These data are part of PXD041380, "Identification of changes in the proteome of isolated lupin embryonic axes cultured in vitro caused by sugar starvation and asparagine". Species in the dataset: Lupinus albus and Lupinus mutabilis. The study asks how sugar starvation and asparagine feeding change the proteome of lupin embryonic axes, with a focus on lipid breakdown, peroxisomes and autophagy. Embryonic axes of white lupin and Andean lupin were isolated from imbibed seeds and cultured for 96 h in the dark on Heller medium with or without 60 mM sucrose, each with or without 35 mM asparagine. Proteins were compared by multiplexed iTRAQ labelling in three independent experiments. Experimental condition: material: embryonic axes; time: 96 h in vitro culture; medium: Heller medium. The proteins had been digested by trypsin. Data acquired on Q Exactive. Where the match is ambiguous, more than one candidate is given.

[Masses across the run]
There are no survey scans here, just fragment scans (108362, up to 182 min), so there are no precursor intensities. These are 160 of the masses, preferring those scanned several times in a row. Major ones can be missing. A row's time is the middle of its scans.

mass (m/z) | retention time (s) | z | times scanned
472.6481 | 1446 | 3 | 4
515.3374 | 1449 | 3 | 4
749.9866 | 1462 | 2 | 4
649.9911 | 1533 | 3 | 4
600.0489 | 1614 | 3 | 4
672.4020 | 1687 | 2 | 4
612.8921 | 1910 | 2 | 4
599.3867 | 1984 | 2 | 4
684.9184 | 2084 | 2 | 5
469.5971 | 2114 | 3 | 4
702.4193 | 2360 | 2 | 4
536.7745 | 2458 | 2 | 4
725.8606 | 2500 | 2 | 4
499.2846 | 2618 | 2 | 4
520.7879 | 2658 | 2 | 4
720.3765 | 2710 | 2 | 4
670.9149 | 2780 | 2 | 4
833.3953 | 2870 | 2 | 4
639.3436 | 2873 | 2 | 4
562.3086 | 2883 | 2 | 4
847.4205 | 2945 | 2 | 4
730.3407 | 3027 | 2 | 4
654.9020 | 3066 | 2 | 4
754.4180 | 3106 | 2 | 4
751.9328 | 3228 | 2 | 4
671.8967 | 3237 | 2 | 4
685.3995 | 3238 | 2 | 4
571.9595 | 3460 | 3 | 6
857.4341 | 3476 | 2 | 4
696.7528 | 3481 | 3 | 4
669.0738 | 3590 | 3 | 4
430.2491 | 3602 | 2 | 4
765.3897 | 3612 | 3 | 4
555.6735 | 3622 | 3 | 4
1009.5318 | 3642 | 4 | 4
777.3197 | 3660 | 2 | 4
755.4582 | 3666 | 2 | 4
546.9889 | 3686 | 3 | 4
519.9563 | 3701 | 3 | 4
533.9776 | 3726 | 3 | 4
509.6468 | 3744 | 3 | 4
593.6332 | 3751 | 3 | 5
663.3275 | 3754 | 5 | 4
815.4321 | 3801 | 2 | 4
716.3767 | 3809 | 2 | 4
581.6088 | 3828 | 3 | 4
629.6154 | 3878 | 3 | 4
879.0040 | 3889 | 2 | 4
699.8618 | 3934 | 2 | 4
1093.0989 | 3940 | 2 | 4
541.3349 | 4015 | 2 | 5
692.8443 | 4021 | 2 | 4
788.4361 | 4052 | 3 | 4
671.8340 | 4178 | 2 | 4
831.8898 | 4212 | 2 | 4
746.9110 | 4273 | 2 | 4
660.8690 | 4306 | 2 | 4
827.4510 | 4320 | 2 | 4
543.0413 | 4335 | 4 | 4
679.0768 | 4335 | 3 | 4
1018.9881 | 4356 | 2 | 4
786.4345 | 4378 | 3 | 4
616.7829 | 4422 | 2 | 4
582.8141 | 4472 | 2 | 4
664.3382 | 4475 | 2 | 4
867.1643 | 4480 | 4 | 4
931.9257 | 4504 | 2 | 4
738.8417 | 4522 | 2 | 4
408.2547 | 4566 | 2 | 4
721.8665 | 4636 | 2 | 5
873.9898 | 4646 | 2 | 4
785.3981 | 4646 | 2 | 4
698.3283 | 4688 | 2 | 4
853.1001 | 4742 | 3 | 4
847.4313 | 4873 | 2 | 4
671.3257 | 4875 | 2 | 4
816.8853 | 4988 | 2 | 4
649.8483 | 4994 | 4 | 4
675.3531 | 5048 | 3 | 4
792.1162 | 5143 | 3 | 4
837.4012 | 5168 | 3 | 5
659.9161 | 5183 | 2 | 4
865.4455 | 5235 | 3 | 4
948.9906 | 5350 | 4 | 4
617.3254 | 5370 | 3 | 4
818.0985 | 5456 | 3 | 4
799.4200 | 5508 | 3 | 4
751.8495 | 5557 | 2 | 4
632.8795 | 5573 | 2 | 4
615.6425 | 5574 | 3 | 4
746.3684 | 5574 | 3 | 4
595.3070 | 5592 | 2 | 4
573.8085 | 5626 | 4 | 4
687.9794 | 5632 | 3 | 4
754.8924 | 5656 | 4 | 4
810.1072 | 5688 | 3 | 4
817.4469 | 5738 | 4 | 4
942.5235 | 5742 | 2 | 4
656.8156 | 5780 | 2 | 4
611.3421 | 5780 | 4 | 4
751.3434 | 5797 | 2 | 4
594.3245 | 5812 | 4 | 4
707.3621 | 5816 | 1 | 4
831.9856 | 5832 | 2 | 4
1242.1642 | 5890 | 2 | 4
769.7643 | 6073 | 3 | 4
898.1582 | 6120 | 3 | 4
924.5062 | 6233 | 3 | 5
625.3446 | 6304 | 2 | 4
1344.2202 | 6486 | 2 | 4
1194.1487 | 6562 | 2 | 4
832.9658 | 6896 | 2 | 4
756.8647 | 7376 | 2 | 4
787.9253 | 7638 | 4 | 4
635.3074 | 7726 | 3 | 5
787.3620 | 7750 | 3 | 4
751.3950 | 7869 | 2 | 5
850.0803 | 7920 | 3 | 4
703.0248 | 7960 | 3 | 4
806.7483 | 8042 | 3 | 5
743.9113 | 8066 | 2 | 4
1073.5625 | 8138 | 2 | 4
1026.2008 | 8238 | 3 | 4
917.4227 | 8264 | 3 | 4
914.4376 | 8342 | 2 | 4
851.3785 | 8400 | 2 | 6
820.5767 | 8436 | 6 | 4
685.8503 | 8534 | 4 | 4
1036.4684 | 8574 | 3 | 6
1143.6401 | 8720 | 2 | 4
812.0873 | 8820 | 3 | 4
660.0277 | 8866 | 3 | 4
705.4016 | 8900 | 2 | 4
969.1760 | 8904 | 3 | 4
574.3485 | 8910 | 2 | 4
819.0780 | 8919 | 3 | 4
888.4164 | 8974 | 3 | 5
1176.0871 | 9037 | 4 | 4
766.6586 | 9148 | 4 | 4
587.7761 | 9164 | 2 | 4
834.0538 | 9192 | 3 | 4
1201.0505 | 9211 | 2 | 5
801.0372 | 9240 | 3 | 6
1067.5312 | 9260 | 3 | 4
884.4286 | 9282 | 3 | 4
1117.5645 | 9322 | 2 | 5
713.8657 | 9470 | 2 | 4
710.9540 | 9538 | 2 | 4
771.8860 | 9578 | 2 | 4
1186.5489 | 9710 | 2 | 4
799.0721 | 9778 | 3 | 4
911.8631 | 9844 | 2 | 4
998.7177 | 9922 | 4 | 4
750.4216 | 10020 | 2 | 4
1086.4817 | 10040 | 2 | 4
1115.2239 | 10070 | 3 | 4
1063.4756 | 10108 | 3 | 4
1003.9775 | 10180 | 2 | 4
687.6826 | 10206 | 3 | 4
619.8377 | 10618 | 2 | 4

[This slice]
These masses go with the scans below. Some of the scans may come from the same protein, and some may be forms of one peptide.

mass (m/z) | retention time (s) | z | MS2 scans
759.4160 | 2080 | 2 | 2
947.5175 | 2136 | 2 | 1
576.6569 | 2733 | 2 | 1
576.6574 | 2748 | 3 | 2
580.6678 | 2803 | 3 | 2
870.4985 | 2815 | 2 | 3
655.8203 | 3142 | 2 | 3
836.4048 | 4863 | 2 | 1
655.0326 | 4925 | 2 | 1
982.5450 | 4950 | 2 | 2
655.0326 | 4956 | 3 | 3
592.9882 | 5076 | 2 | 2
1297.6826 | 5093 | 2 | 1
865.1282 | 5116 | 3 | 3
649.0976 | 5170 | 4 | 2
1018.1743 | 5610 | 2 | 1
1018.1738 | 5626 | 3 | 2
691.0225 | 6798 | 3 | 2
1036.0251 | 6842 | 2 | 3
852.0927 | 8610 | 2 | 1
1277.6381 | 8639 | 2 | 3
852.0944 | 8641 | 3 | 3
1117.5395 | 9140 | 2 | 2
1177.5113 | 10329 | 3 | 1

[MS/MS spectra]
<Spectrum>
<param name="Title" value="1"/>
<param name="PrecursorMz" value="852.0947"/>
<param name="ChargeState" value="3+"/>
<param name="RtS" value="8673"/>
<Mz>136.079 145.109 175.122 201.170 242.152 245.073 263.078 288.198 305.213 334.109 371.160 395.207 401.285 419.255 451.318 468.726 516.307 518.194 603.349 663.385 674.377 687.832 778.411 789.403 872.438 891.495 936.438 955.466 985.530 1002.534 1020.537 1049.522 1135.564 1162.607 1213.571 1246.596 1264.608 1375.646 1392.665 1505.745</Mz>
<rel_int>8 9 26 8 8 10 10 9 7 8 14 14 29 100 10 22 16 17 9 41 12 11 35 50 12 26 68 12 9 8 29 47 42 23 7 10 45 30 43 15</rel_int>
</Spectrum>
Call: [iTRAQ8plex]-NPSADM[Oxidation]LLQEDELDFDLIR (99%)
Peak identities:
175.122 y1 +R
288.198 y2 +I
401.285 y3 +L
663.385 y5 +FD
778.411 y6 +D
891.495 y7 +L
1020.537 y8 +E
1135.564 y9 +D
1264.608 y10 +E
1392.665 y11 +Q
1505.745 y12 +L
419.255 b1 +[iTRAQ8plex]-N
516.307 b2 +P
674.377 b4 +SA
789.403 b5 +D
936.438 b6 +M[Oxidation]
1049.522 b7 +L
1162.607 b8 +L
1002.534 y8-H2O
1246.596 y10-H2O
1375.646 y11-NH3
687.832 y11-H2O 2+
872.438 b6-CH4SO
985.530 b7-CH4SO
242.152 internal LQ
334.109 internal ADM[Oxidation]
518.194 internal PSADM[Oxidation]
305.213 intact tag

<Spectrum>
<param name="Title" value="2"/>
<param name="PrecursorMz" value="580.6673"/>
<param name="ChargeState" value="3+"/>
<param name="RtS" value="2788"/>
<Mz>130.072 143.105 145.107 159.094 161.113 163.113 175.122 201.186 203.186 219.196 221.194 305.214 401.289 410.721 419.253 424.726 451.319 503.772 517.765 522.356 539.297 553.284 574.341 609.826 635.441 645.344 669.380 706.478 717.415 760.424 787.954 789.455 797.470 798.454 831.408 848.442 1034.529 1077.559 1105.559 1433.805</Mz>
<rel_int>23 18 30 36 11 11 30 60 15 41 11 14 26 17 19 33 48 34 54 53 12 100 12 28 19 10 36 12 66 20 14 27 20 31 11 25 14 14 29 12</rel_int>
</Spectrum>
Call: [iTRAQ8plex]-REEEWALAK[iTRAQ8plex] (99%)
Peak identities:
451.319 y1 +K[iTRAQ8plex]
522.356 y2 +A
635.441 y3 +L
706.478 y4 +A
848.442 b4
424.726 b4 2+
1034.529 b5 +W
517.765 b5 2+
1105.559 b6 +A
553.284 b6 2+
609.826 b7 2+ +L
645.344 b8 2+ +A
1077.559 a6
159.094 imm. W
305.214 intact tag

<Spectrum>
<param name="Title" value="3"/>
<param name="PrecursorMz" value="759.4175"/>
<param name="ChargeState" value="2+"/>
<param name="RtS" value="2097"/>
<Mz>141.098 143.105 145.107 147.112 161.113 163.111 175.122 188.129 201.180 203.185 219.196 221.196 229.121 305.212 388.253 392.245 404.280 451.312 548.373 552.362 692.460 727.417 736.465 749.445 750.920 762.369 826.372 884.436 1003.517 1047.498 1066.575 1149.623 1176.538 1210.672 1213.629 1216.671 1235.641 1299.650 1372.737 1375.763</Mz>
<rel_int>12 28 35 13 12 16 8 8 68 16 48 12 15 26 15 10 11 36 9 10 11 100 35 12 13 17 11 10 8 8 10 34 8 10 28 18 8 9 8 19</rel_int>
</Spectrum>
Call: [iTRAQ8plex]-M[Oxidation]MQDIQK[iTRAQ8plex] (85%); or [iTRAQ8plex]-MM[Oxidation]QDIQK[iTRAQ8plex] (5%)
Positional isomers that this scan does not fully resolve.
Peak identities, taking the likeliest candidate:
451.312 y1 +K[iTRAQ8plex]
692.460 y3 +IQ
1066.575 y6 +MQD
826.372 b4
1003.517 b6-CH4SO
727.417 parent-CH4SO 2+
305.212 intact tag

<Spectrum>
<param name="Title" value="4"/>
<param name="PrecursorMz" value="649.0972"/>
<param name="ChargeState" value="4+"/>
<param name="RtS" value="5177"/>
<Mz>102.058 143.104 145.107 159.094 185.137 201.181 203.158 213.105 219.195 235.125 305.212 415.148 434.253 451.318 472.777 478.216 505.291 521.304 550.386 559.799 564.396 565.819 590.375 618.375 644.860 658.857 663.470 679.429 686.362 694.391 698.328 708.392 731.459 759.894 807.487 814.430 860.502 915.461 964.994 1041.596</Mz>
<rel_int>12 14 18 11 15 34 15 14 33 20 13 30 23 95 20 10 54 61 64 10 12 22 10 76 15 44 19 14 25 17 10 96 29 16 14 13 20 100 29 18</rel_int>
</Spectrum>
Call: [iTRAQ8plex]-EALLETNFSQDPHQDIK[iTRAQ8plex] (50%); or [iTRAQ8plex]-EALIETNFSQDPHQDIK[iTRAQ8plex] (50%)
Mass alone cannot separate the I and L versions.
Peak identities, taking the likeliest candidate:
451.318 y1 +K[iTRAQ8plex]
564.396 y2 +I
679.429 y3 +D
807.487 y4 +Q
472.777 y5 2+ +H
1041.596 y6 +P
521.304 y6 2+
686.362 y9 2+ +SQD
759.894 y10 2+ +F
434.253 b1 +[iTRAQ8plex]-E
505.291 b2 +A
618.375 b3 +L
731.459 b4 +L
860.502 b5 +E
590.375 a3
305.212 intact tag

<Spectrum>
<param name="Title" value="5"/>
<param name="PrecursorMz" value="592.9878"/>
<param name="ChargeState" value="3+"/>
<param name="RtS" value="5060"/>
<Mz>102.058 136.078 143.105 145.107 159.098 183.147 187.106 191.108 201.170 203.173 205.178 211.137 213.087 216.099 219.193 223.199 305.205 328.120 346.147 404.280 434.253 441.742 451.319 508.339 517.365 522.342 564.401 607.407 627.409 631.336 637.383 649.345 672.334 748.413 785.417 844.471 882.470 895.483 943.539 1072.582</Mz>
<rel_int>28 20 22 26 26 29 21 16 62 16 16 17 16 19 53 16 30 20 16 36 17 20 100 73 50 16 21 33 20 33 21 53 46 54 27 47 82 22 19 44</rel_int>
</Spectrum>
Call: [iTRAQ8plex]-GGETVFPLAEEAPR (90%)
Peak identities:
672.334 y6
785.417 y7 +L
882.470 y8 +P
441.742 y8 2+
649.345 b4
748.413 b5 +V
895.483 b6 +F
631.336 b4-H2O
Another precursor seems to contribute: [iTRAQ8plex]-VLPDDVEVVGK[iTRAQ8plex] [z=3] - y1 451.319, y2 508.339, b2 517.365, y3 607.407, b5 844.471, b6 943.539, b7 1072.582

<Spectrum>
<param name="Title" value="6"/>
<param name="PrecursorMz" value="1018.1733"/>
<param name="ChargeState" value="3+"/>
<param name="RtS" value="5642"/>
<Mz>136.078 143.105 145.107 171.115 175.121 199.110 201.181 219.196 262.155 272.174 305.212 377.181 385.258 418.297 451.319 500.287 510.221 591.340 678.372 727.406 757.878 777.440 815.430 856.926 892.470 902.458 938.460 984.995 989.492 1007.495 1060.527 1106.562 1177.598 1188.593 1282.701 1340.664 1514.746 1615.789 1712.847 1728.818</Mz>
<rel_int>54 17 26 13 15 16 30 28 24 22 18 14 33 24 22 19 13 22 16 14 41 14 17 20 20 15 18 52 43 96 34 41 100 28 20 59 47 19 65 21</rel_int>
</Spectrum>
Call: [iTRAQ8plex]-SAQSVDDVTYVAPPQ[Deamidated]QASSSLDDLPR at M+1 (85%); or [iTRAQ8plex]-SAQSVDDVTYVAPPQQ[Deamidated]ASSSLDDLPR at M+1 (5%)
Peak identities, taking the likeliest candidate:
175.121 y1 +R
272.174 y2 +P
385.258 y3 +L
500.287 y4 +D
815.430 y7 +SLD
902.458 y8 +S
989.492 y9 +S
1060.527 y10 +A
1188.593 y11 +Q
591.340 b3 +[iTRAQ8plex]-SAQ
678.372 b4 +S
777.440 b5 +V
892.470 b6 +D
1007.495 b7 +D
1106.562 b8 +V
136.078 imm. Y
305.212 intact tag

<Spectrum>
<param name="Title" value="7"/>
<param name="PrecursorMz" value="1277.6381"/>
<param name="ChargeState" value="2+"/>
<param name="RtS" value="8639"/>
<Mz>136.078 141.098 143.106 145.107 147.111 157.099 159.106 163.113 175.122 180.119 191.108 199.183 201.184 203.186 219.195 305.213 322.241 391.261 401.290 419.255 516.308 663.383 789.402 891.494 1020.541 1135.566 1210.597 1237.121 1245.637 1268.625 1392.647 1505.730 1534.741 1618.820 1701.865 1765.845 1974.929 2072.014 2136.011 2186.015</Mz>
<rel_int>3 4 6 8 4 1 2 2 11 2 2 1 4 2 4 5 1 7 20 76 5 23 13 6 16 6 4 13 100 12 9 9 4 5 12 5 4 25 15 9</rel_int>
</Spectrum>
Same neutral mass as scan 1, at another charge. Recurring here: that scan's y1, y3, y5, y7, y8, y9, y11 and y12.
Call: [iTRAQ8plex]-NPSADM[Oxidation]LLQEDELDFDLIR (99%)
Peak identities:
175.122 y1 +R
401.290 y3 +LI
663.383 y5 +FD
891.494 y7 +LD
1020.541 y8 +E
1135.566 y9 +D
1392.647 y11 +QE
1505.730 y12 +L
1618.820 y13 +L
1765.845 y14 +M[Oxidation]
2136.011 y18
419.255 b1 +[iTRAQ8plex]-N
516.308 b2 +P
789.402 b5 +SAD
1534.741 b11
1701.865 y14-CH4SO
2072.014 y18-CH4SO
391.261 a1
1245.637 parent-CH4SO 2+
1268.625 parent-H2O 2+
305.213 intact tag

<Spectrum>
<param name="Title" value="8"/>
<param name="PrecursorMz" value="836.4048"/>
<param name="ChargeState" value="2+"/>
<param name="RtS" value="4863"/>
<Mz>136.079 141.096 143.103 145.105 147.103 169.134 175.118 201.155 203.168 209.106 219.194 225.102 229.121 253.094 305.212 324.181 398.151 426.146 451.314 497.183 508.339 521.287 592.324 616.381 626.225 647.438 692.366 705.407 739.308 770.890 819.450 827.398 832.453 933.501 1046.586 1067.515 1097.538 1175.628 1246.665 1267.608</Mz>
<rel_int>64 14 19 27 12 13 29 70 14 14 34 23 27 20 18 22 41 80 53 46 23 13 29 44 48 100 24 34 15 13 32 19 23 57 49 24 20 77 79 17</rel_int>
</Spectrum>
Call: [Acetyl]-MDHAELTTDQVLTR (99%)
Peak identities:
175.118 y1 +R
616.381 y5
832.453 y7 +TD
933.501 y8 +T
1046.586 y9 +L
1175.628 y10 +E
1246.665 y11 +A
692.366 y12 2+ +H
426.146 b3 +[Acetyl]-MDH
497.183 b4 +A
626.225 b5 +E
739.308 b6 +L
398.151 a3
827.398 parent-H2O 2+
209.106 internal HA
253.094 internal DH

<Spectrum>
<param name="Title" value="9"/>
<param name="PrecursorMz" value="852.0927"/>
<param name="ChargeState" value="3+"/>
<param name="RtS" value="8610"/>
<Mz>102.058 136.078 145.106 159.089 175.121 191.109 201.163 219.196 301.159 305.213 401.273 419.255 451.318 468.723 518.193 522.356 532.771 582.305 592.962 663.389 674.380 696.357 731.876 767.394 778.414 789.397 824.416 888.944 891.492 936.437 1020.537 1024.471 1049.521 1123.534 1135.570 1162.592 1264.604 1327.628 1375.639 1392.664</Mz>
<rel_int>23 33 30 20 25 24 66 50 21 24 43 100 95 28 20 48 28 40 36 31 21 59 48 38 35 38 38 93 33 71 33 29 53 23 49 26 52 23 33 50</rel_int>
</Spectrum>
Same neutral mass as scan 7, at another charge and at about the same time. The peaks in common include scan 7's b1, b5, y1, y5, y7, y8, y9 and y11.
Call: [iTRAQ8plex]-NPSADM[Oxidation]LLQEDELDFDLIR (99%)
Peak identities:
175.121 y1 +R
663.389 y5
778.414 y6 +D
891.492 y7 +L
1020.537 y8 +E
1135.570 y9 +D
1264.604 y10 +E
1392.664 y11 +Q
419.255 b1 +[iTRAQ8plex]-N
674.380 b4 +PSA
789.397 b5 +D
936.437 b6 +M[Oxidation]
1049.521 b7 +L
1162.592 b8 +L
1375.639 y11-NH3
518.193 internal PSADM[Oxidation]
305.213 intact tag

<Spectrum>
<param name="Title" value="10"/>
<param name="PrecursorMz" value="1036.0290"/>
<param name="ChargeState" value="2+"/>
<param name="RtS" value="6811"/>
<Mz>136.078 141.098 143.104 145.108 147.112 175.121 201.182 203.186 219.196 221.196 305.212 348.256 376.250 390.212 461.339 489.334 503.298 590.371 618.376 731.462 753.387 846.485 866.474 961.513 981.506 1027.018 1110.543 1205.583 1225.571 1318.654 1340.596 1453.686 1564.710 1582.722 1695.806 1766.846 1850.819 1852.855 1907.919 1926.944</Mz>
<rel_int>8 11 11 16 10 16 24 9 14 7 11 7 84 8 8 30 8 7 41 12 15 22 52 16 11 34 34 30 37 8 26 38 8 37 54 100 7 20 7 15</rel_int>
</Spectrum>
Call: [iTRAQ8plex]-ALELDDEDISYLTNR (99%)
Peak identities:
175.121 y1 +R
390.212 y3 +TN
503.298 y4 +L
753.387 y6 +SY
866.474 y7 +I
981.506 y8 +D
1110.543 y9 +E
1225.571 y10 +D
1340.596 y11 +D
1453.686 y12 +L
1582.722 y13 +E
1695.806 y14 +L
376.250 b1 +[iTRAQ8plex]-A
489.334 b2 +L
618.376 b3 +E
731.462 b4 +L
846.485 b5 +D
961.513 b6 +D
1205.583 b8 +ED
1318.654 b9 +I
1564.710 y13-H2O
348.256 a1
461.339 a2
1027.018 parent-H2O 2+
136.078 imm. Y
305.212 intact tag

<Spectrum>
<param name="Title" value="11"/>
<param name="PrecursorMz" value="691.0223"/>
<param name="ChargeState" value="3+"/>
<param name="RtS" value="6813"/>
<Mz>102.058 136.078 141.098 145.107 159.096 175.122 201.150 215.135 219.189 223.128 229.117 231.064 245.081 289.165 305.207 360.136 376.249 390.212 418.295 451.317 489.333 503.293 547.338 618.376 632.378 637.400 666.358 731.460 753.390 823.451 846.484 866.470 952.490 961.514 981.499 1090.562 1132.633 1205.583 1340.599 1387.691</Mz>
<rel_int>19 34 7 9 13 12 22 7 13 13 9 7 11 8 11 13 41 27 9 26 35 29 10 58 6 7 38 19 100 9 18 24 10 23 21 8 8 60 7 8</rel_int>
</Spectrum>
Same neutral mass as scan 10, at another charge and at about the same time. Shared peaks include that scan's b8, y1, y3, y4, y6, y7, y8 and y11.
Call: [iTRAQ8plex]-ALELDDEDISYLTNR (99%)
Peak identities:
175.122 y1 +R
289.165 y2 +N
390.212 y3 +T
503.293 y4 +L
666.358 y5 +Y
753.390 y6 +S
866.470 y7 +I
981.499 y8 +D
1340.599 y11 +DDE
376.249 b1 +[iTRAQ8plex]-A
489.333 b2 +L
618.376 b3 +E
731.460 b4 +L
846.484 b5 +D
961.514 b6 +D
1090.562 b7 +E
1205.583 b8 +D
1387.691 b10-H2O
229.117 internal LD
136.078 imm. Y

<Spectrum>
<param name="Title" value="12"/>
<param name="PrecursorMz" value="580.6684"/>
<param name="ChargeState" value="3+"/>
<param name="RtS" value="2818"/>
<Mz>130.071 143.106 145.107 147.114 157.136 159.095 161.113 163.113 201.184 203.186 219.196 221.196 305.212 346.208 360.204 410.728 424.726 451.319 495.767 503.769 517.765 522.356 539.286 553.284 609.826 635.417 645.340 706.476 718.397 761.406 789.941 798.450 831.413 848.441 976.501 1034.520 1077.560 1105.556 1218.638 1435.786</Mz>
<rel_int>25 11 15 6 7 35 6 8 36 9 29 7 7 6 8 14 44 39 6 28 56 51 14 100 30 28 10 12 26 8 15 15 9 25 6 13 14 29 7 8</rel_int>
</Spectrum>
Same precursor as scan 2. Shared peaks include that scan's b5 2+, b6, b6 2+, b7 2+, b8 2+, y1, y2 and y4.
Call: [iTRAQ8plex]-REEEWALAK[iTRAQ8plex] (99%)
Peak identities:
451.319 y1 +K[iTRAQ8plex]
522.356 y2 +A
706.476 y4 +AL
360.204 b3 2+ +[iTRAQ8plex]-REE
848.441 b4 +E
424.726 b4 2+
1034.520 b5 +W
517.765 b5 2+
1105.556 b6 +A
553.284 b6 2+
1218.638 b7 +L
609.826 b7 2+
645.340 b8 2+ +A
831.413 b4-NH3
1077.560 a6
305.212 intact tag

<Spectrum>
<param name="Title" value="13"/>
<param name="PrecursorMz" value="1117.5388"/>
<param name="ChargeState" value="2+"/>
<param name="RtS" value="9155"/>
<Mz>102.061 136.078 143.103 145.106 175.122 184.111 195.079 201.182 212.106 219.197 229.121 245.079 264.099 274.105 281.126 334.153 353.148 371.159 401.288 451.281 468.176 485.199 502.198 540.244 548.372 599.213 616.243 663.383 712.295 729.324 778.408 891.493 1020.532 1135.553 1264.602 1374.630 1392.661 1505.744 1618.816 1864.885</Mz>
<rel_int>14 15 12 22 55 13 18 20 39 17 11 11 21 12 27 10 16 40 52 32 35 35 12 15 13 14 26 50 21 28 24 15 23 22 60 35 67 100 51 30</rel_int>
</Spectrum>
Compared with scan 9, the neutral mass is about 320.19 Da lighter. Recurring here: scan 9's y1, y5, y6, y7, y8, y9, y10 and y11. Shifted by that mass: scan 9's b6 to 616.243, b7 to 729.324.
Call: NPSADMLLQEDELDFDLIR (99%)
Peak identities:
175.122 y1 +R
401.288 y3 +LI
663.383 y5 +FD
778.408 y6 +D
891.493 y7 +L
1020.532 y8 +E
1135.553 y9 +D
1264.602 y10 +E
1392.661 y11 +Q
1505.744 y12 +L
1618.816 y13 +L
1864.885 y15 +DM
212.106 b2 +NP
485.199 b5 +SAD
616.243 b6 +M
729.324 b7 +L
195.079 b2-NH3
281.126 b3-H2O
353.148 b4-NH3
468.176 b5-NH3
599.213 b6-NH3
712.295 b7-NH3
184.111 a2
274.105 internal SAD
371.159 internal PSAD
502.198 internal PSADM

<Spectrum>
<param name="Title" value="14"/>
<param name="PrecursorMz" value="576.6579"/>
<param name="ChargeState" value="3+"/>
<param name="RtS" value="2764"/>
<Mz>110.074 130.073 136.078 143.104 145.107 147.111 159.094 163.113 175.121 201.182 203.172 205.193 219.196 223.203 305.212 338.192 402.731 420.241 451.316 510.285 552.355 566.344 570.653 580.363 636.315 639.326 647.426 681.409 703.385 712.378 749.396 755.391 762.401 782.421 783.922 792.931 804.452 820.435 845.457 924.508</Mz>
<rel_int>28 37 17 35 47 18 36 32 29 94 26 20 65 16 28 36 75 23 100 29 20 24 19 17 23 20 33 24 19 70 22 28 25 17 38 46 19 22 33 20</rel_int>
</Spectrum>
Call: [iTRAQ8plex]-DRLDGWTEK[iTRAQ8plex] (99%)
Peak identities:
451.316 y1 +K[iTRAQ8plex]
580.363 y2 +E
681.409 y3 +T
924.508 y5 +GW
420.241 b1 +[iTRAQ8plex]-D
804.452 b4 +RLD
402.731 b4 2+
639.326 b8 2+
570.653 parent-H2O 3+
159.094 imm. W
305.212 intact tag

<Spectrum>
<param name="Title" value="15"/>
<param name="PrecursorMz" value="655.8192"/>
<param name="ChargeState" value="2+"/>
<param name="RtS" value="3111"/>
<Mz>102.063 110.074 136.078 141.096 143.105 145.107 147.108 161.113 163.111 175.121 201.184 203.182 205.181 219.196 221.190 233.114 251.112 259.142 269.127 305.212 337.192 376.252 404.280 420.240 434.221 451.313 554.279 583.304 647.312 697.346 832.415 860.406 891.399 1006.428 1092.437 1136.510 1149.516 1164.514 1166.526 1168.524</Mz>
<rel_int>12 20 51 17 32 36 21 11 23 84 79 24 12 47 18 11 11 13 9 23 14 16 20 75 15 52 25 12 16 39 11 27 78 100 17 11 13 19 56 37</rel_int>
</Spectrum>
Call: [iTRAQ8plex]-DYNYFER (95%)
Peak identities:
175.121 y1 +R
891.399 y6
420.240 b1 +[iTRAQ8plex]-D
583.304 b2 +Y
697.346 b3 +N
860.406 b4 +Y
1136.510 b6 +FE
832.415 a4
647.312 parent-NH3 2+
136.078 imm. Y
305.212 intact tag

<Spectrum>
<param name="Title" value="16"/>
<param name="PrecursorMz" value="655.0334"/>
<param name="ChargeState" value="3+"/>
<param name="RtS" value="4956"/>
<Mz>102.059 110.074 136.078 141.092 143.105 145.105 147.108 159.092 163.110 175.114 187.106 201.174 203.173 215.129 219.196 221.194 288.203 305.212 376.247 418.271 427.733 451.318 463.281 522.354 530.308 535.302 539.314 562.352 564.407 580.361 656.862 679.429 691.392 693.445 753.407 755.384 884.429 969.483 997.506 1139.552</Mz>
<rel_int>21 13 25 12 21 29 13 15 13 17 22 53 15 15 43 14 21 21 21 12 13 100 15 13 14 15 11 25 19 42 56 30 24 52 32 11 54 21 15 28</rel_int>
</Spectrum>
Call: [iTRAQ8plex]-AYDVTDSTILEK[iTRAQ8plex] (99%)
Peak identities:
451.318 y1 +K[iTRAQ8plex]
580.361 y2 +E
693.445 y3 +L
376.247 b1 +[iTRAQ8plex]-A
539.314 b2 +Y
753.407 b4 +DV
969.483 b6 +TD
562.352 y2-H2O
1139.552 b8-H2O
136.078 imm. Y
305.212 intact tag

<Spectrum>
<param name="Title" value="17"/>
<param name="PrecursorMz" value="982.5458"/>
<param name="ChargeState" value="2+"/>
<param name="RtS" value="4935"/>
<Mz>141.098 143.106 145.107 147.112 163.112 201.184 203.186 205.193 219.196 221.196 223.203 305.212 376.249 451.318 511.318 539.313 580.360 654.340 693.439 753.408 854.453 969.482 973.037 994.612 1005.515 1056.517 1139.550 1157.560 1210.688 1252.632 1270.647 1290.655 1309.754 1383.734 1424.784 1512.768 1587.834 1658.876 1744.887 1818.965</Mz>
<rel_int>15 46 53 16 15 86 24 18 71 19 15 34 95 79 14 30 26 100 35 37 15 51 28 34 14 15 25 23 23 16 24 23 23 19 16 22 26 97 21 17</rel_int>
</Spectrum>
Call: [iTRAQ8plex]-AYDVTDSTILEK[iTRAQ8plex] at M+1 (99%)
Peak identities:
451.318 y1 +K[iTRAQ8plex]
580.360 y2 +E
693.439 y3 +L
994.612 y6 +STI
1210.688 y8 +TD
1309.754 y9 +V
1424.784 y10 +D
1587.834 y11 +Y
376.249 b1 +[iTRAQ8plex]-A
539.313 b2 +Y
654.340 b3 +D
753.408 b4 +V
854.453 b5 +T
969.482 b6 +D
1056.517 b7 +S
1157.560 b8 +T
1270.647 b9 +I
1383.734 b10 +L
1512.768 b11 +E
1139.550 b8-H2O
1252.632 b9-H2O
511.318 a2
973.037 parent-H2O 2+
305.212 intact tag

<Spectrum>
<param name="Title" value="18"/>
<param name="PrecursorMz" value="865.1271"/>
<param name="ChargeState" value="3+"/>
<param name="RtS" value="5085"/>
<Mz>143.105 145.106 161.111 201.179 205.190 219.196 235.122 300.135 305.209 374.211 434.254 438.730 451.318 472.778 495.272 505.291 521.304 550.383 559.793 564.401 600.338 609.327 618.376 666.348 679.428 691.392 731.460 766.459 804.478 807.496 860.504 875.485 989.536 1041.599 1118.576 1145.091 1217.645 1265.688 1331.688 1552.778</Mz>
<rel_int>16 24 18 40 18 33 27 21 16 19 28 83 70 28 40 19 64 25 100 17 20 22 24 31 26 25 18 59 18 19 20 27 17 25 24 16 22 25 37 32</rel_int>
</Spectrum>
Call: [iTRAQ8plex]-EALLETNFSQDPHQDIK[iTRAQ8plex] (50%); or [iTRAQ8plex]-EALIETNFSQDPHQDIK[iTRAQ8plex] (50%)
Mass alone cannot separate the I and L versions.
Peak identities, taking the likeliest candidate:
451.318 y1 +K[iTRAQ8plex]
564.401 y2 +I
679.428 y3 +D
472.778 y5 2+ +HQ
1041.599 y6 +P
521.304 y6 2+
434.254 b1 +[iTRAQ8plex]-E
505.291 b2 +A
618.376 b3 +L
731.460 b4 +L
860.504 b5 +E
1552.778 b11

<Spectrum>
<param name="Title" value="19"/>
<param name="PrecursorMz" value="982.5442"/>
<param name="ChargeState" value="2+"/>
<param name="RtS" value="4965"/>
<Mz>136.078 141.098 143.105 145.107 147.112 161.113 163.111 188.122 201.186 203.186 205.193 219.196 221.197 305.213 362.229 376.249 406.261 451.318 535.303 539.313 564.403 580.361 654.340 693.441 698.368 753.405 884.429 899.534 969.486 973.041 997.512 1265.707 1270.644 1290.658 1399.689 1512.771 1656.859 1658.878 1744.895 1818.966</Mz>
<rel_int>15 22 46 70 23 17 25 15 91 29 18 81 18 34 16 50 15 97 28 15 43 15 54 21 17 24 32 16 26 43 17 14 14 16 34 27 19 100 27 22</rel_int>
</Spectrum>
Call: [iTRAQ8plex]-AYDVTDSTILEK[iTRAQ8plex] at M+1 (99%)
Peak identities:
451.318 y1 +K[iTRAQ8plex]
580.361 y2 +E
693.441 y3 +L
376.249 b1 +[iTRAQ8plex]-A
539.313 b2 +Y
654.340 b3 +D
753.405 b4 +V
969.486 b6 +TD
1270.644 b9 +STI
1512.771 b11 +LE
973.041 parent-H2O 2+
305.213 intact tag

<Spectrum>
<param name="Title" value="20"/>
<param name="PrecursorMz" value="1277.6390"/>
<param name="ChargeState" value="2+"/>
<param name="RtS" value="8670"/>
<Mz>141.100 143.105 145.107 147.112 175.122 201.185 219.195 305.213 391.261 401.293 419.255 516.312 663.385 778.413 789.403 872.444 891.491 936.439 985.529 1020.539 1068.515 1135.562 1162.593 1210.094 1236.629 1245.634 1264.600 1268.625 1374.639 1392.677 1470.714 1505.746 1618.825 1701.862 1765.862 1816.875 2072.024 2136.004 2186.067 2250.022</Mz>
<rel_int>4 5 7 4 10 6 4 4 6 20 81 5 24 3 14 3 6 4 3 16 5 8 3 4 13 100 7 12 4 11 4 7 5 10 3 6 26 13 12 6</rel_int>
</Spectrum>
The same neutral mass as scan 1, in a different charge state and at about the same time. The peaks in common include that scan's y5, y6, y7, y8, y9, y10, y11 and y12.
Call: [iTRAQ8plex]-NPSADM[Oxidation]LLQEDELDFDLIR (99%)
Peak identities:
175.122 y1 +R
401.293 y3 +LI
663.385 y5 +FD
778.413 y6 +D
891.491 y7 +L
1020.539 y8 +E
1135.562 y9 +D
1264.600 y10 +E
1392.677 y11 +Q
1505.746 y12 +L
1618.825 y13 +L
1765.862 y14 +M[Oxidation]
2136.004 y18
1068.515 y18 2+
419.255 b1 +[iTRAQ8plex]-N
516.312 b2 +P
789.403 b5 +SAD
936.439 b6 +M[Oxidation]
1162.593 b8 +LL
1374.639 y11-H2O
1701.862 y14-CH4SO
2072.024 y18-CH4SO
872.444 b6-CH4SO
985.529 b7-CH4SO
2250.022 b17-NH3
391.261 a1
1245.634 parent-CH4SO 2+
1268.625 parent-H2O 2+
305.213 intact tag

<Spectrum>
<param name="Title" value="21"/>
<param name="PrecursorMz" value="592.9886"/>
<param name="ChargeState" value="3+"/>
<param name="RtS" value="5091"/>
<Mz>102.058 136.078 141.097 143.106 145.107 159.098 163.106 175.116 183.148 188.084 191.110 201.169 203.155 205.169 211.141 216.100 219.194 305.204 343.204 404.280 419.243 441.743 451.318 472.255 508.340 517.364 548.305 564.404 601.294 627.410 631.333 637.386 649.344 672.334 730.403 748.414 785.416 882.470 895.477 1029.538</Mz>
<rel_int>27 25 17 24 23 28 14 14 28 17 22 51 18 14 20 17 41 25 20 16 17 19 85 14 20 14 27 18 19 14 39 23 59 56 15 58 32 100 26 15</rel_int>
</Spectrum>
Same precursor as scan 5. Recurring here: scan 5's b4, b5, b6, y6, y7, y8 and y8 2+.
Call: [iTRAQ8plex]-GGETVFPLAEEAPR (99%)
Peak identities:
175.116 y1 +R
343.204 y3 +AP
472.255 y4 +E
601.294 y5 +E
672.334 y6 +A
785.416 y7 +L
882.470 y8 +P
441.743 y8 2+
1029.538 y9 +F
548.305 b3 +[iTRAQ8plex]-GGE
649.344 b4 +T
748.414 b5 +V
895.477 b6 +F
631.333 b4-H2O
730.403 b5-H2O

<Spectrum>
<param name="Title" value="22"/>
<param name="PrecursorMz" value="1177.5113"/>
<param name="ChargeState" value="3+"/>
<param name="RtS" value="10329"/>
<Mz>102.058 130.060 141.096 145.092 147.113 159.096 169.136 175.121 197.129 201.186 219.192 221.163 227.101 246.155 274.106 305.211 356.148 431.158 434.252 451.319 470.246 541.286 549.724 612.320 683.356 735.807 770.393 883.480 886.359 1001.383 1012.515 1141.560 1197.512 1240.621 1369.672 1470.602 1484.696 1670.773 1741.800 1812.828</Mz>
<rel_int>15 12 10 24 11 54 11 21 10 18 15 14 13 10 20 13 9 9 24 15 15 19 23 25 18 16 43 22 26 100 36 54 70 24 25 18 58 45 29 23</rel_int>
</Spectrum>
Call: [iTRAQ8plex]-ETC[Methylthio]SDDPVSGEC[Methylthio]VAAWDEVEELSAAASHAR (99%)
Peak identities:
175.121 y1 +R
246.155 y2 +A
470.246 y4 +SH
541.286 y5 +A
612.320 y6 +A
683.356 y7 +A
770.393 y8 +S
883.480 y9 +L
1012.515 y10 +E
1141.560 y11 +E
1240.621 y12 +V
1369.672 y13 +E
1484.696 y14 +D
1670.773 y15 +W
1741.800 y16 +A
1812.828 y17 +A
434.252 b1 +[iTRAQ8plex]-E
886.359 b5
1001.383 b6 +D
1197.512 b8 +PV
1470.602 b11 +SGE
197.129 internal PV
431.158 internal WDE
305.211 intact tag

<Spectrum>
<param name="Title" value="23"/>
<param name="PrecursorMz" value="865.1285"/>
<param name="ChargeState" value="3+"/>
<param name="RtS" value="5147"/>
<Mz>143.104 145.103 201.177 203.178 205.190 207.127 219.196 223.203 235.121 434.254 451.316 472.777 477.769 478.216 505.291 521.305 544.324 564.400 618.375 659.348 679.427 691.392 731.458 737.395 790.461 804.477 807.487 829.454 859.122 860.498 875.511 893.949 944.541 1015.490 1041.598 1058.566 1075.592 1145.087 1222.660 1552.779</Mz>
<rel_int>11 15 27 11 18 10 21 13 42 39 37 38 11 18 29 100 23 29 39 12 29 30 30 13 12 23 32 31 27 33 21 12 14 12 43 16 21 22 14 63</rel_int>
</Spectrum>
Call: [iTRAQ8plex]-EALLETNFSQDPHQDIK[iTRAQ8plex] (50%); or [iTRAQ8plex]-EALIETNFSQDPHQDIK[iTRAQ8plex] (50%)
Mass alone cannot separate the I and L versions.
Peak identities, taking the likeliest candidate:
451.316 y1 +K[iTRAQ8plex]
564.400 y2 +I
679.427 y3 +D
807.487 y4 +Q
944.541 y5 +H
472.777 y5 2+
1041.598 y6 +P
521.305 y6 2+
434.254 b1 +[iTRAQ8plex]-E
505.291 b2 +A
618.375 b3 +L
731.458 b4 +L
860.498 b5 +E
1075.592 b7 +TN
1222.660 b8 +F
1552.779 b11 +SQD
893.949 b13 2+ +PH
1015.490 b15 2+ +QD
790.461 y4-NH3
1058.566 b7-NH3
859.122 parent-H2O 3+

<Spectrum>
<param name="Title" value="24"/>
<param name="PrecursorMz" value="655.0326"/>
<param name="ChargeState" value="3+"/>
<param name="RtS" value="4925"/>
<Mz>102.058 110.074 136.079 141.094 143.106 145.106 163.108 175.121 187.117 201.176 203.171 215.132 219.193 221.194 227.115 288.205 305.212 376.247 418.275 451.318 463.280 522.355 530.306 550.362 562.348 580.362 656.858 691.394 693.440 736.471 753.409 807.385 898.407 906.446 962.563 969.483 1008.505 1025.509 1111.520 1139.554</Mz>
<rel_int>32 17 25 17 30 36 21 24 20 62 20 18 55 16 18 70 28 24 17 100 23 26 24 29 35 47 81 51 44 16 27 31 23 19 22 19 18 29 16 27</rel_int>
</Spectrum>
Same precursor as scan 16. The peaks in common include scan 16's b1, b4, b6, y1, y2 and y3.
Call: [iTRAQ8plex]-AYDVTDSTILEK[iTRAQ8plex] (99%)
Peak identities:
451.318 y1 +K[iTRAQ8plex]
580.362 y2 +E
693.440 y3 +L
376.247 b1 +[iTRAQ8plex]-A
753.409 b4 +YDV
969.483 b6 +TD
562.348 y2-H2O
1139.554 b8-H2O
305.212 intact tag

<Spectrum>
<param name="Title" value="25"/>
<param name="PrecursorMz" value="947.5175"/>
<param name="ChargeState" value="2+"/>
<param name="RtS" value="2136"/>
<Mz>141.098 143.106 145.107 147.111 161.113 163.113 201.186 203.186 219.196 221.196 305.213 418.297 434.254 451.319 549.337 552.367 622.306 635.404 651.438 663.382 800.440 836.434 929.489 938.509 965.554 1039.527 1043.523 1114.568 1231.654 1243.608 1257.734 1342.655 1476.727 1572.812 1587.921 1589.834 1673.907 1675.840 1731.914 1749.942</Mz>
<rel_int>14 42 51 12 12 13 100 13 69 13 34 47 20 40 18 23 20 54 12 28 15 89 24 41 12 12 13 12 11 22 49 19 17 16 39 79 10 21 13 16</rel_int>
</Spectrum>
Call: [iTRAQ8plex]-LMNHENAEVTK[iTRAQ8plex] (99%)
Peak identities:
451.319 y1 +K[iTRAQ8plex]
552.367 y2 +T
651.438 y3 +V
965.554 y6 +NAE
1231.654 y8 +HE
1476.727 y10 +MN
418.297 b1 +[iTRAQ8plex]-L
549.337 b2 +M
663.382 b3 +N
800.440 b4 +H
929.489 b5 +E
1043.523 b6 +N
1114.568 b7 +A
1243.608 b8 +E
622.306 b8 2+
1342.655 b9 +V
938.509 parent-H2O 2+
305.213 intact tag

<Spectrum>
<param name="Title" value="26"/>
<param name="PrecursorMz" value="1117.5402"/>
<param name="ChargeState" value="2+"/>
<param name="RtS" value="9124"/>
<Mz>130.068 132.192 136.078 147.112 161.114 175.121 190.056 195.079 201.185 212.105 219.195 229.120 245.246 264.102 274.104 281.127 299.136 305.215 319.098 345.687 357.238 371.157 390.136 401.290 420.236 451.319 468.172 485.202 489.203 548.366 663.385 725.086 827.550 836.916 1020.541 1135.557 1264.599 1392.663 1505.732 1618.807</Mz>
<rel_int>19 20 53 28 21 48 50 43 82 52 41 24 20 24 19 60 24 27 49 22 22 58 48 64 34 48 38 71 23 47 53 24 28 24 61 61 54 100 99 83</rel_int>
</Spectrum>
The same precursor as scan 13. The peaks in common include scan 13's y3, y5, y8, y9, y10, y11, y12 and y13.
Call: NPSADMLLQEDELDFDLIR (99%)
Peak identities:
175.121 y1 +R
401.290 y3 +LI
663.385 y5 +FD
1020.541 y8 +ELD
1135.557 y9 +D
1264.599 y10 +E
1392.663 y11 +Q
1505.732 y12 +L
1618.807 y13 +L
212.105 b2 +NP
299.136 b3 +S
485.202 b5 +AD
195.079 b2-NH3
281.127 b3-H2O
468.172 b5-NH3
229.120 internal LD
274.104 internal SAD
371.157 internal PSAD

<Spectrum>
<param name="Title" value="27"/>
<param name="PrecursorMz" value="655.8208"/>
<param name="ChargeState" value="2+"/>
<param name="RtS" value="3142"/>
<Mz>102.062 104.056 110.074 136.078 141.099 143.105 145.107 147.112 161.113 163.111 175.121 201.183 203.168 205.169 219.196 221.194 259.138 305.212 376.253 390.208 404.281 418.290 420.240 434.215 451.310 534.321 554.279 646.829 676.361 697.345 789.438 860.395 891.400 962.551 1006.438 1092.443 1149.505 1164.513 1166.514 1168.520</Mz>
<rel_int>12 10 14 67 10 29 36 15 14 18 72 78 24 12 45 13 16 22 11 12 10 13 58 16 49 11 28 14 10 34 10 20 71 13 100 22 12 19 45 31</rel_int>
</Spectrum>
Same precursor as scan 15. Shared peaks include scan 15's b1, b3, y1 and y6.
Call: [iTRAQ8plex]-DYNYFER (95%)
Peak identities:
175.121 y1 +R
891.400 y6
420.240 b1 +[iTRAQ8plex]-D
697.345 b3 +YN
136.078 imm. Y
305.212 intact tag

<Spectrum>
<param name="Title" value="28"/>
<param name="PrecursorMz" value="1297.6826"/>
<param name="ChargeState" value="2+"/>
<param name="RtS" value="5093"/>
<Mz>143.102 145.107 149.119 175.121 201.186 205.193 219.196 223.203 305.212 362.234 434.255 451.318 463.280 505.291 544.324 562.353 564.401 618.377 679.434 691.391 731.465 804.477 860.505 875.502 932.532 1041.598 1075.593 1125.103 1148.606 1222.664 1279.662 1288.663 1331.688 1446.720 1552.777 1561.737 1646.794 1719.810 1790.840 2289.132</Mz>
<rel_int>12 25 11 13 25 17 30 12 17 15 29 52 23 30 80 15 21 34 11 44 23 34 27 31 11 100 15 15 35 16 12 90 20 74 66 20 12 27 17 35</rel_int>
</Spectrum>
Call: [iTRAQ8plex]-EALLETNFSQDPHQDIK[iTRAQ8plex] at M+1 (50%); or [iTRAQ8plex]-EALIETNFSQDPHQDIK[iTRAQ8plex] at M+1 (50%)
Mass alone cannot separate the I and L versions.
Peak identities, taking the likeliest candidate:
451.318 y1 +K[iTRAQ8plex]
564.401 y2 +I
679.434 y3 +D
1041.598 y6 +PHQ
434.255 b1 +[iTRAQ8plex]-E
505.291 b2 +A
618.377 b3 +L
731.465 b4 +L
860.505 b5 +E
1075.593 b7 +TN
1222.664 b8 +F
1552.777 b11 +SQD
305.212 intact tag

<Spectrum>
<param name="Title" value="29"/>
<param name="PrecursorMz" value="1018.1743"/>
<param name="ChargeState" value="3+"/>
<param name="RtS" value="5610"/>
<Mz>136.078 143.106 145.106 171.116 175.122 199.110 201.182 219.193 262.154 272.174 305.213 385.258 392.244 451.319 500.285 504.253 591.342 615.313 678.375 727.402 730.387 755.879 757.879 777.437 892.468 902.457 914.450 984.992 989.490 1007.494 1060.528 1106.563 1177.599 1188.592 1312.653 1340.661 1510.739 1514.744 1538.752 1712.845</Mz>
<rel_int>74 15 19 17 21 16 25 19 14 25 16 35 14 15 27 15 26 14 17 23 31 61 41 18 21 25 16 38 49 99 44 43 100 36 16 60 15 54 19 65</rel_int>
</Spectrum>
Call: [iTRAQ8plex]-SAQSVDDVTYVAPPQ[Deamidated]QASSSLDDLPR at M+1 (80%); or [iTRAQ8plex]-SAQSVDDVTYVAPPQQ[Deamidated]ASSSLDDLPR at M+1 (5%)
Peak identities, taking the likeliest candidate:
175.122 y1 +R
272.174 y2 +P
385.258 y3 +L
500.285 y4 +D
615.313 y5 +D
902.457 y8 +SSL
989.490 y9 +S
1060.528 y10 +A
1188.592 y11 +Q
392.244 b1 +[iTRAQ8plex]-S
591.342 b3 +AQ
678.375 b4 +S
777.437 b5 +V
892.468 b6 +D
1007.494 b7 +D
1106.563 b8 +V
914.450 y17-NH3 2+
136.078 imm. Y
305.213 intact tag

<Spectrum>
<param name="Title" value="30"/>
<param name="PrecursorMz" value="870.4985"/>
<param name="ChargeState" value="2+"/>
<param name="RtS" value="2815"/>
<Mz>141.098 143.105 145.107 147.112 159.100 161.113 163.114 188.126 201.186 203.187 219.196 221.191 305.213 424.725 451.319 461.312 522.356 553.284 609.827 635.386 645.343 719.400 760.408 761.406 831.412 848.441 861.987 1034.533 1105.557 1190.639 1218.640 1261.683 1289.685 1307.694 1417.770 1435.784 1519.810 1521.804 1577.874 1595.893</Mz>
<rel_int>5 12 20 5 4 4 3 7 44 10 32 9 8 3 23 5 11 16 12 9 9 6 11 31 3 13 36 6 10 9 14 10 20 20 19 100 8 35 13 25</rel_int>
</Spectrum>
The same neutral mass as scan 12, at another charge and at about the same time. Recurring here: that scan's b4 2+, b6, b6 2+, b7, b7 2+, b8 2+, y1 and y2.
Call: [iTRAQ8plex]-REEEWALAK[iTRAQ8plex] (99%)
Peak identities:
451.319 y1 +K[iTRAQ8plex]
522.356 y2 +A
461.312 b1 +[iTRAQ8plex]-R
719.400 b3 +EE
848.441 b4 +E
424.725 b4 2+
1105.557 b6 +WA
553.284 b6 2+
1218.640 b7 +L
609.827 b7 2+
1289.685 b8 +A
645.343 b8 2+
1261.683 y8-H2O
831.412 b4-NH3
861.987 parent-NH3 2+
305.213 intact tag

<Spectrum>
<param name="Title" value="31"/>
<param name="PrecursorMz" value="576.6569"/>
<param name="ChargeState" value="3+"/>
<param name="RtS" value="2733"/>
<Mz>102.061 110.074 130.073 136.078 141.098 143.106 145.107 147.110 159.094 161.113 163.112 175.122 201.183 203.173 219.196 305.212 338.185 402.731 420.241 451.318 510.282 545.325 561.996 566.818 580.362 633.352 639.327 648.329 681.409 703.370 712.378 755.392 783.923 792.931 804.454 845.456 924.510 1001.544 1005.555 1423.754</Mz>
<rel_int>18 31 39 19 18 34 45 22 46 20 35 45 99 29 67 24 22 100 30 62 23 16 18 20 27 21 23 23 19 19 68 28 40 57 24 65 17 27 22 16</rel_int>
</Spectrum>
The same precursor as scan 14. Recurring here: scan 14's b1, b4, b4 2+, b8 2+, y1, y2, y3 and y5.
Call: [iTRAQ8plex]-DRLDGWTEK[iTRAQ8plex] (99%)
Peak identities:
451.318 y1 +K[iTRAQ8plex]
580.362 y2 +E
681.409 y3 +T
924.510 y5 +GW
420.241 b1 +[iTRAQ8plex]-D
804.454 b4 +RLD
402.731 b4 2+
639.327 b8 2+
159.094 imm. W
305.212 intact tag

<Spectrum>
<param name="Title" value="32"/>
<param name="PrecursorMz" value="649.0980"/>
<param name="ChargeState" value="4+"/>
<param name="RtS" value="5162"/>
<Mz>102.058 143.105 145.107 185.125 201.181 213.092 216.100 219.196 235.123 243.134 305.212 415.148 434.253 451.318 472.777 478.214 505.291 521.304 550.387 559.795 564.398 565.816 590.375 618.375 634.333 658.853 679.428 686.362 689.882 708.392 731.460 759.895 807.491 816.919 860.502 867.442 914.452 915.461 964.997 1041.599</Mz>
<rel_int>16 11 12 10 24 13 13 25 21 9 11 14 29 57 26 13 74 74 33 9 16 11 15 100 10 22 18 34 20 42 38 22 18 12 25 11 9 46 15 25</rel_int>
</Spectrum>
Call: [iTRAQ8plex]-EALLETNFSQDPHQDIK[iTRAQ8plex] (50%); or [iTRAQ8plex]-EALIETNFSQDPHQDIK[iTRAQ8plex] (50%)
Mass alone cannot separate the I and L versions.
Peak identities, taking the likeliest candidate:
451.318 y1 +K[iTRAQ8plex]
564.398 y2 +I
679.428 y3 +D
807.491 y4 +Q
472.777 y5 2+ +H
1041.599 y6 +P
521.304 y6 2+
686.362 y9 2+ +SQD
759.895 y10 2+ +F
816.919 y11 2+ +N
867.442 y12 2+ +T
434.253 b1 +[iTRAQ8plex]-E
505.291 b2 +A
618.375 b3 +L
731.460 b4 +L
860.502 b5 +E
634.333 y8-NH3 2+
590.375 a3
243.134 internal LE
305.212 intact tag

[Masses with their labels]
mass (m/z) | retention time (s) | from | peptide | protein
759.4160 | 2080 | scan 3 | [iTRAQ8plex]-M[Oxidation]MQDIQK[iTRAQ8plex] (site uncertain) | Putative Heat shock chaperonin-binding, tetratricopeptide-like helical domain-containing protein (A0A6A4QGZ4)
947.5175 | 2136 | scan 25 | [iTRAQ8plex]-LMNHENAEVTK[iTRAQ8plex] | V-type proton ATPase subunit H (A0AAV1Y9R6)
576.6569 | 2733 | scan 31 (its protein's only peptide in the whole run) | [iTRAQ8plex]-DRLDGWTEK[iTRAQ8plex] | Putative proteasome component (PCI) domain, 26S Proteasome non-ATPase regulatory subunit 13 (A0A6A5LHT7) (rests on one peptide)
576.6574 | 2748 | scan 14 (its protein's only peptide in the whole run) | [iTRAQ8plex]-DRLDGWTEK[iTRAQ8plex] | Putative proteasome component (PCI) domain, 26S Proteasome non-ATPase regulatory subunit 13 (A0A6A5LHT7) (rests on one peptide)
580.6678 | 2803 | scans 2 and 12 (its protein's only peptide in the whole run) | [iTRAQ8plex]-REEEWALAK[iTRAQ8plex] | Putative ribosomal protein L7 (A0A6A4NB02) (rests on one peptide)
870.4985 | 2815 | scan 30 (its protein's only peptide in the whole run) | [iTRAQ8plex]-REEEWALAK[iTRAQ8plex] | Putative ribosomal protein L7 (A0A6A4NB02) (rests on one peptide)
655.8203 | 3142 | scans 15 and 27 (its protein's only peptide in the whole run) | [iTRAQ8plex]-DYNYFER | Putative PLAT/LH2 domain-containing protein (A0A6A4PMN8) (rests on one peptide)
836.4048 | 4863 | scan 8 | [Acetyl]-MDHAELTTDQVLTR | V-type proton ATPase subunit H (A0AAV1Y9R6)
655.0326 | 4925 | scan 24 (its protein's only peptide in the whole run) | [iTRAQ8plex]-AYDVTDSTILEK[iTRAQ8plex] | protein-serine/threonine phosphatase (A0A6A4R988) (rests on one peptide)
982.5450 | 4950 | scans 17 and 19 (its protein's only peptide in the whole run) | [iTRAQ8plex]-AYDVTDSTILEK[iTRAQ8plex] at M+1 | protein-serine/threonine phosphatase (A0A6A4R988) (rests on one peptide)
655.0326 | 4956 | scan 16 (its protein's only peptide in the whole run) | [iTRAQ8plex]-AYDVTDSTILEK[iTRAQ8plex] | protein-serine/threonine phosphatase (A0A6A4R988) (rests on one peptide)
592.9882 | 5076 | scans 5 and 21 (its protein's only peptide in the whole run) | [iTRAQ8plex]-GGETVFPLAEEAPR | procollagen-proline 4-dioxygenase (A0A6A5NHR2) (rests on one peptide)
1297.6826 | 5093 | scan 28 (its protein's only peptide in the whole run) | [iTRAQ8plex]-EALLETNFSQDPHQDIK[iTRAQ8plex] at M+1 (I or L uncertain) | 3-hydroxyisobutyryl-CoA hydrolase (A0A6A4QJW9) (rests on one peptide)
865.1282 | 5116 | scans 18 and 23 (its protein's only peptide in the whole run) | [iTRAQ8plex]-EALLETNFSQDPHQDIK[iTRAQ8plex] (I or L uncertain) | 3-hydroxyisobutyryl-CoA hydrolase (A0A6A4QJW9) (rests on one peptide)
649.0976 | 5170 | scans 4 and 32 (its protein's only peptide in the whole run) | [iTRAQ8plex]-EALLETNFSQDPHQDIK[iTRAQ8plex] (I or L uncertain) | 3-hydroxyisobutyryl-CoA hydrolase (A0A6A4QJW9) (rests on one peptide)
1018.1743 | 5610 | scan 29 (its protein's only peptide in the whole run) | [iTRAQ8plex]-SAQSVDDVTYVAPPQ[Deamidated]QASSSLDDLPR at M+1 (uncertain) | Putative transcription factor WD40-like family (A0A6A4P841) (rests on one peptide)
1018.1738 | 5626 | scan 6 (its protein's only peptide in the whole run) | [iTRAQ8plex]-SAQSVDDVTYVAPPQ[Deamidated]QASSSLDDLPR at M+1 | Putative transcription factor WD40-like family (A0A6A4P841) (rests on one peptide)
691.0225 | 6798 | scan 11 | [iTRAQ8plex]-ALELDDEDISYLTNR | Putative Heat shock chaperonin-binding, tetratricopeptide-like helical domain-containing protein (A0A6A4QGZ4)
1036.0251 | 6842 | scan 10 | [iTRAQ8plex]-ALELDDEDISYLTNR | Putative Heat shock chaperonin-binding, tetratricopeptide-like helical domain-containing protein (A0A6A4QGZ4)
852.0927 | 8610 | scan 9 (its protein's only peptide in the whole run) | [iTRAQ8plex]-NPSADM[Oxidation]LLQEDELDFDLIR | fructokinase (A0A6A5NXB5) (rests on one peptide)
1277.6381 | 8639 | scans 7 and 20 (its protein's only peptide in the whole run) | [iTRAQ8plex]-NPSADM[Oxidation]LLQEDELDFDLIR | fructokinase (A0A6A5NXB5) (rests on one peptide)
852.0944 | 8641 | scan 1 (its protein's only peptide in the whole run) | [iTRAQ8plex]-NPSADM[Oxidation]LLQEDELDFDLIR | fructokinase (A0A6A5NXB5) (rests on one peptide)
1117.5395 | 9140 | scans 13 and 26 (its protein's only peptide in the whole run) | NPSADMLLQEDELDFDLIR | fructokinase (A0A6A5NXB5) (rests on one peptide)
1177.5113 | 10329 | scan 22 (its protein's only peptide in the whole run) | [iTRAQ8plex]-ETC[Methylthio]SDDPVSGEC[Methylthio]VAAWDEVEELSAAASHAR | CP12 domain-containing protein (A0AAV1XH16) (rests on one peptide)

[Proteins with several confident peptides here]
- Scans 3, 10 and 11: 2 peptides of Putative Heat shock chaperonin-binding, tetratricopeptide-like helical domain-containing protein (Lalb_Chr05g0214601, A0A6A4QGZ4, Lupinus albus). These scans cover residues 165-171 and 284-298 of its 586 residues.
- Scans 8 and 25: 2 peptides of V-type proton ATPase subunit H (LLUT_LOCUS31812, A0AAV1Y9R6, Lupinus luteus). These scans cover residues 1-14 and 421-431 of its 452 residues.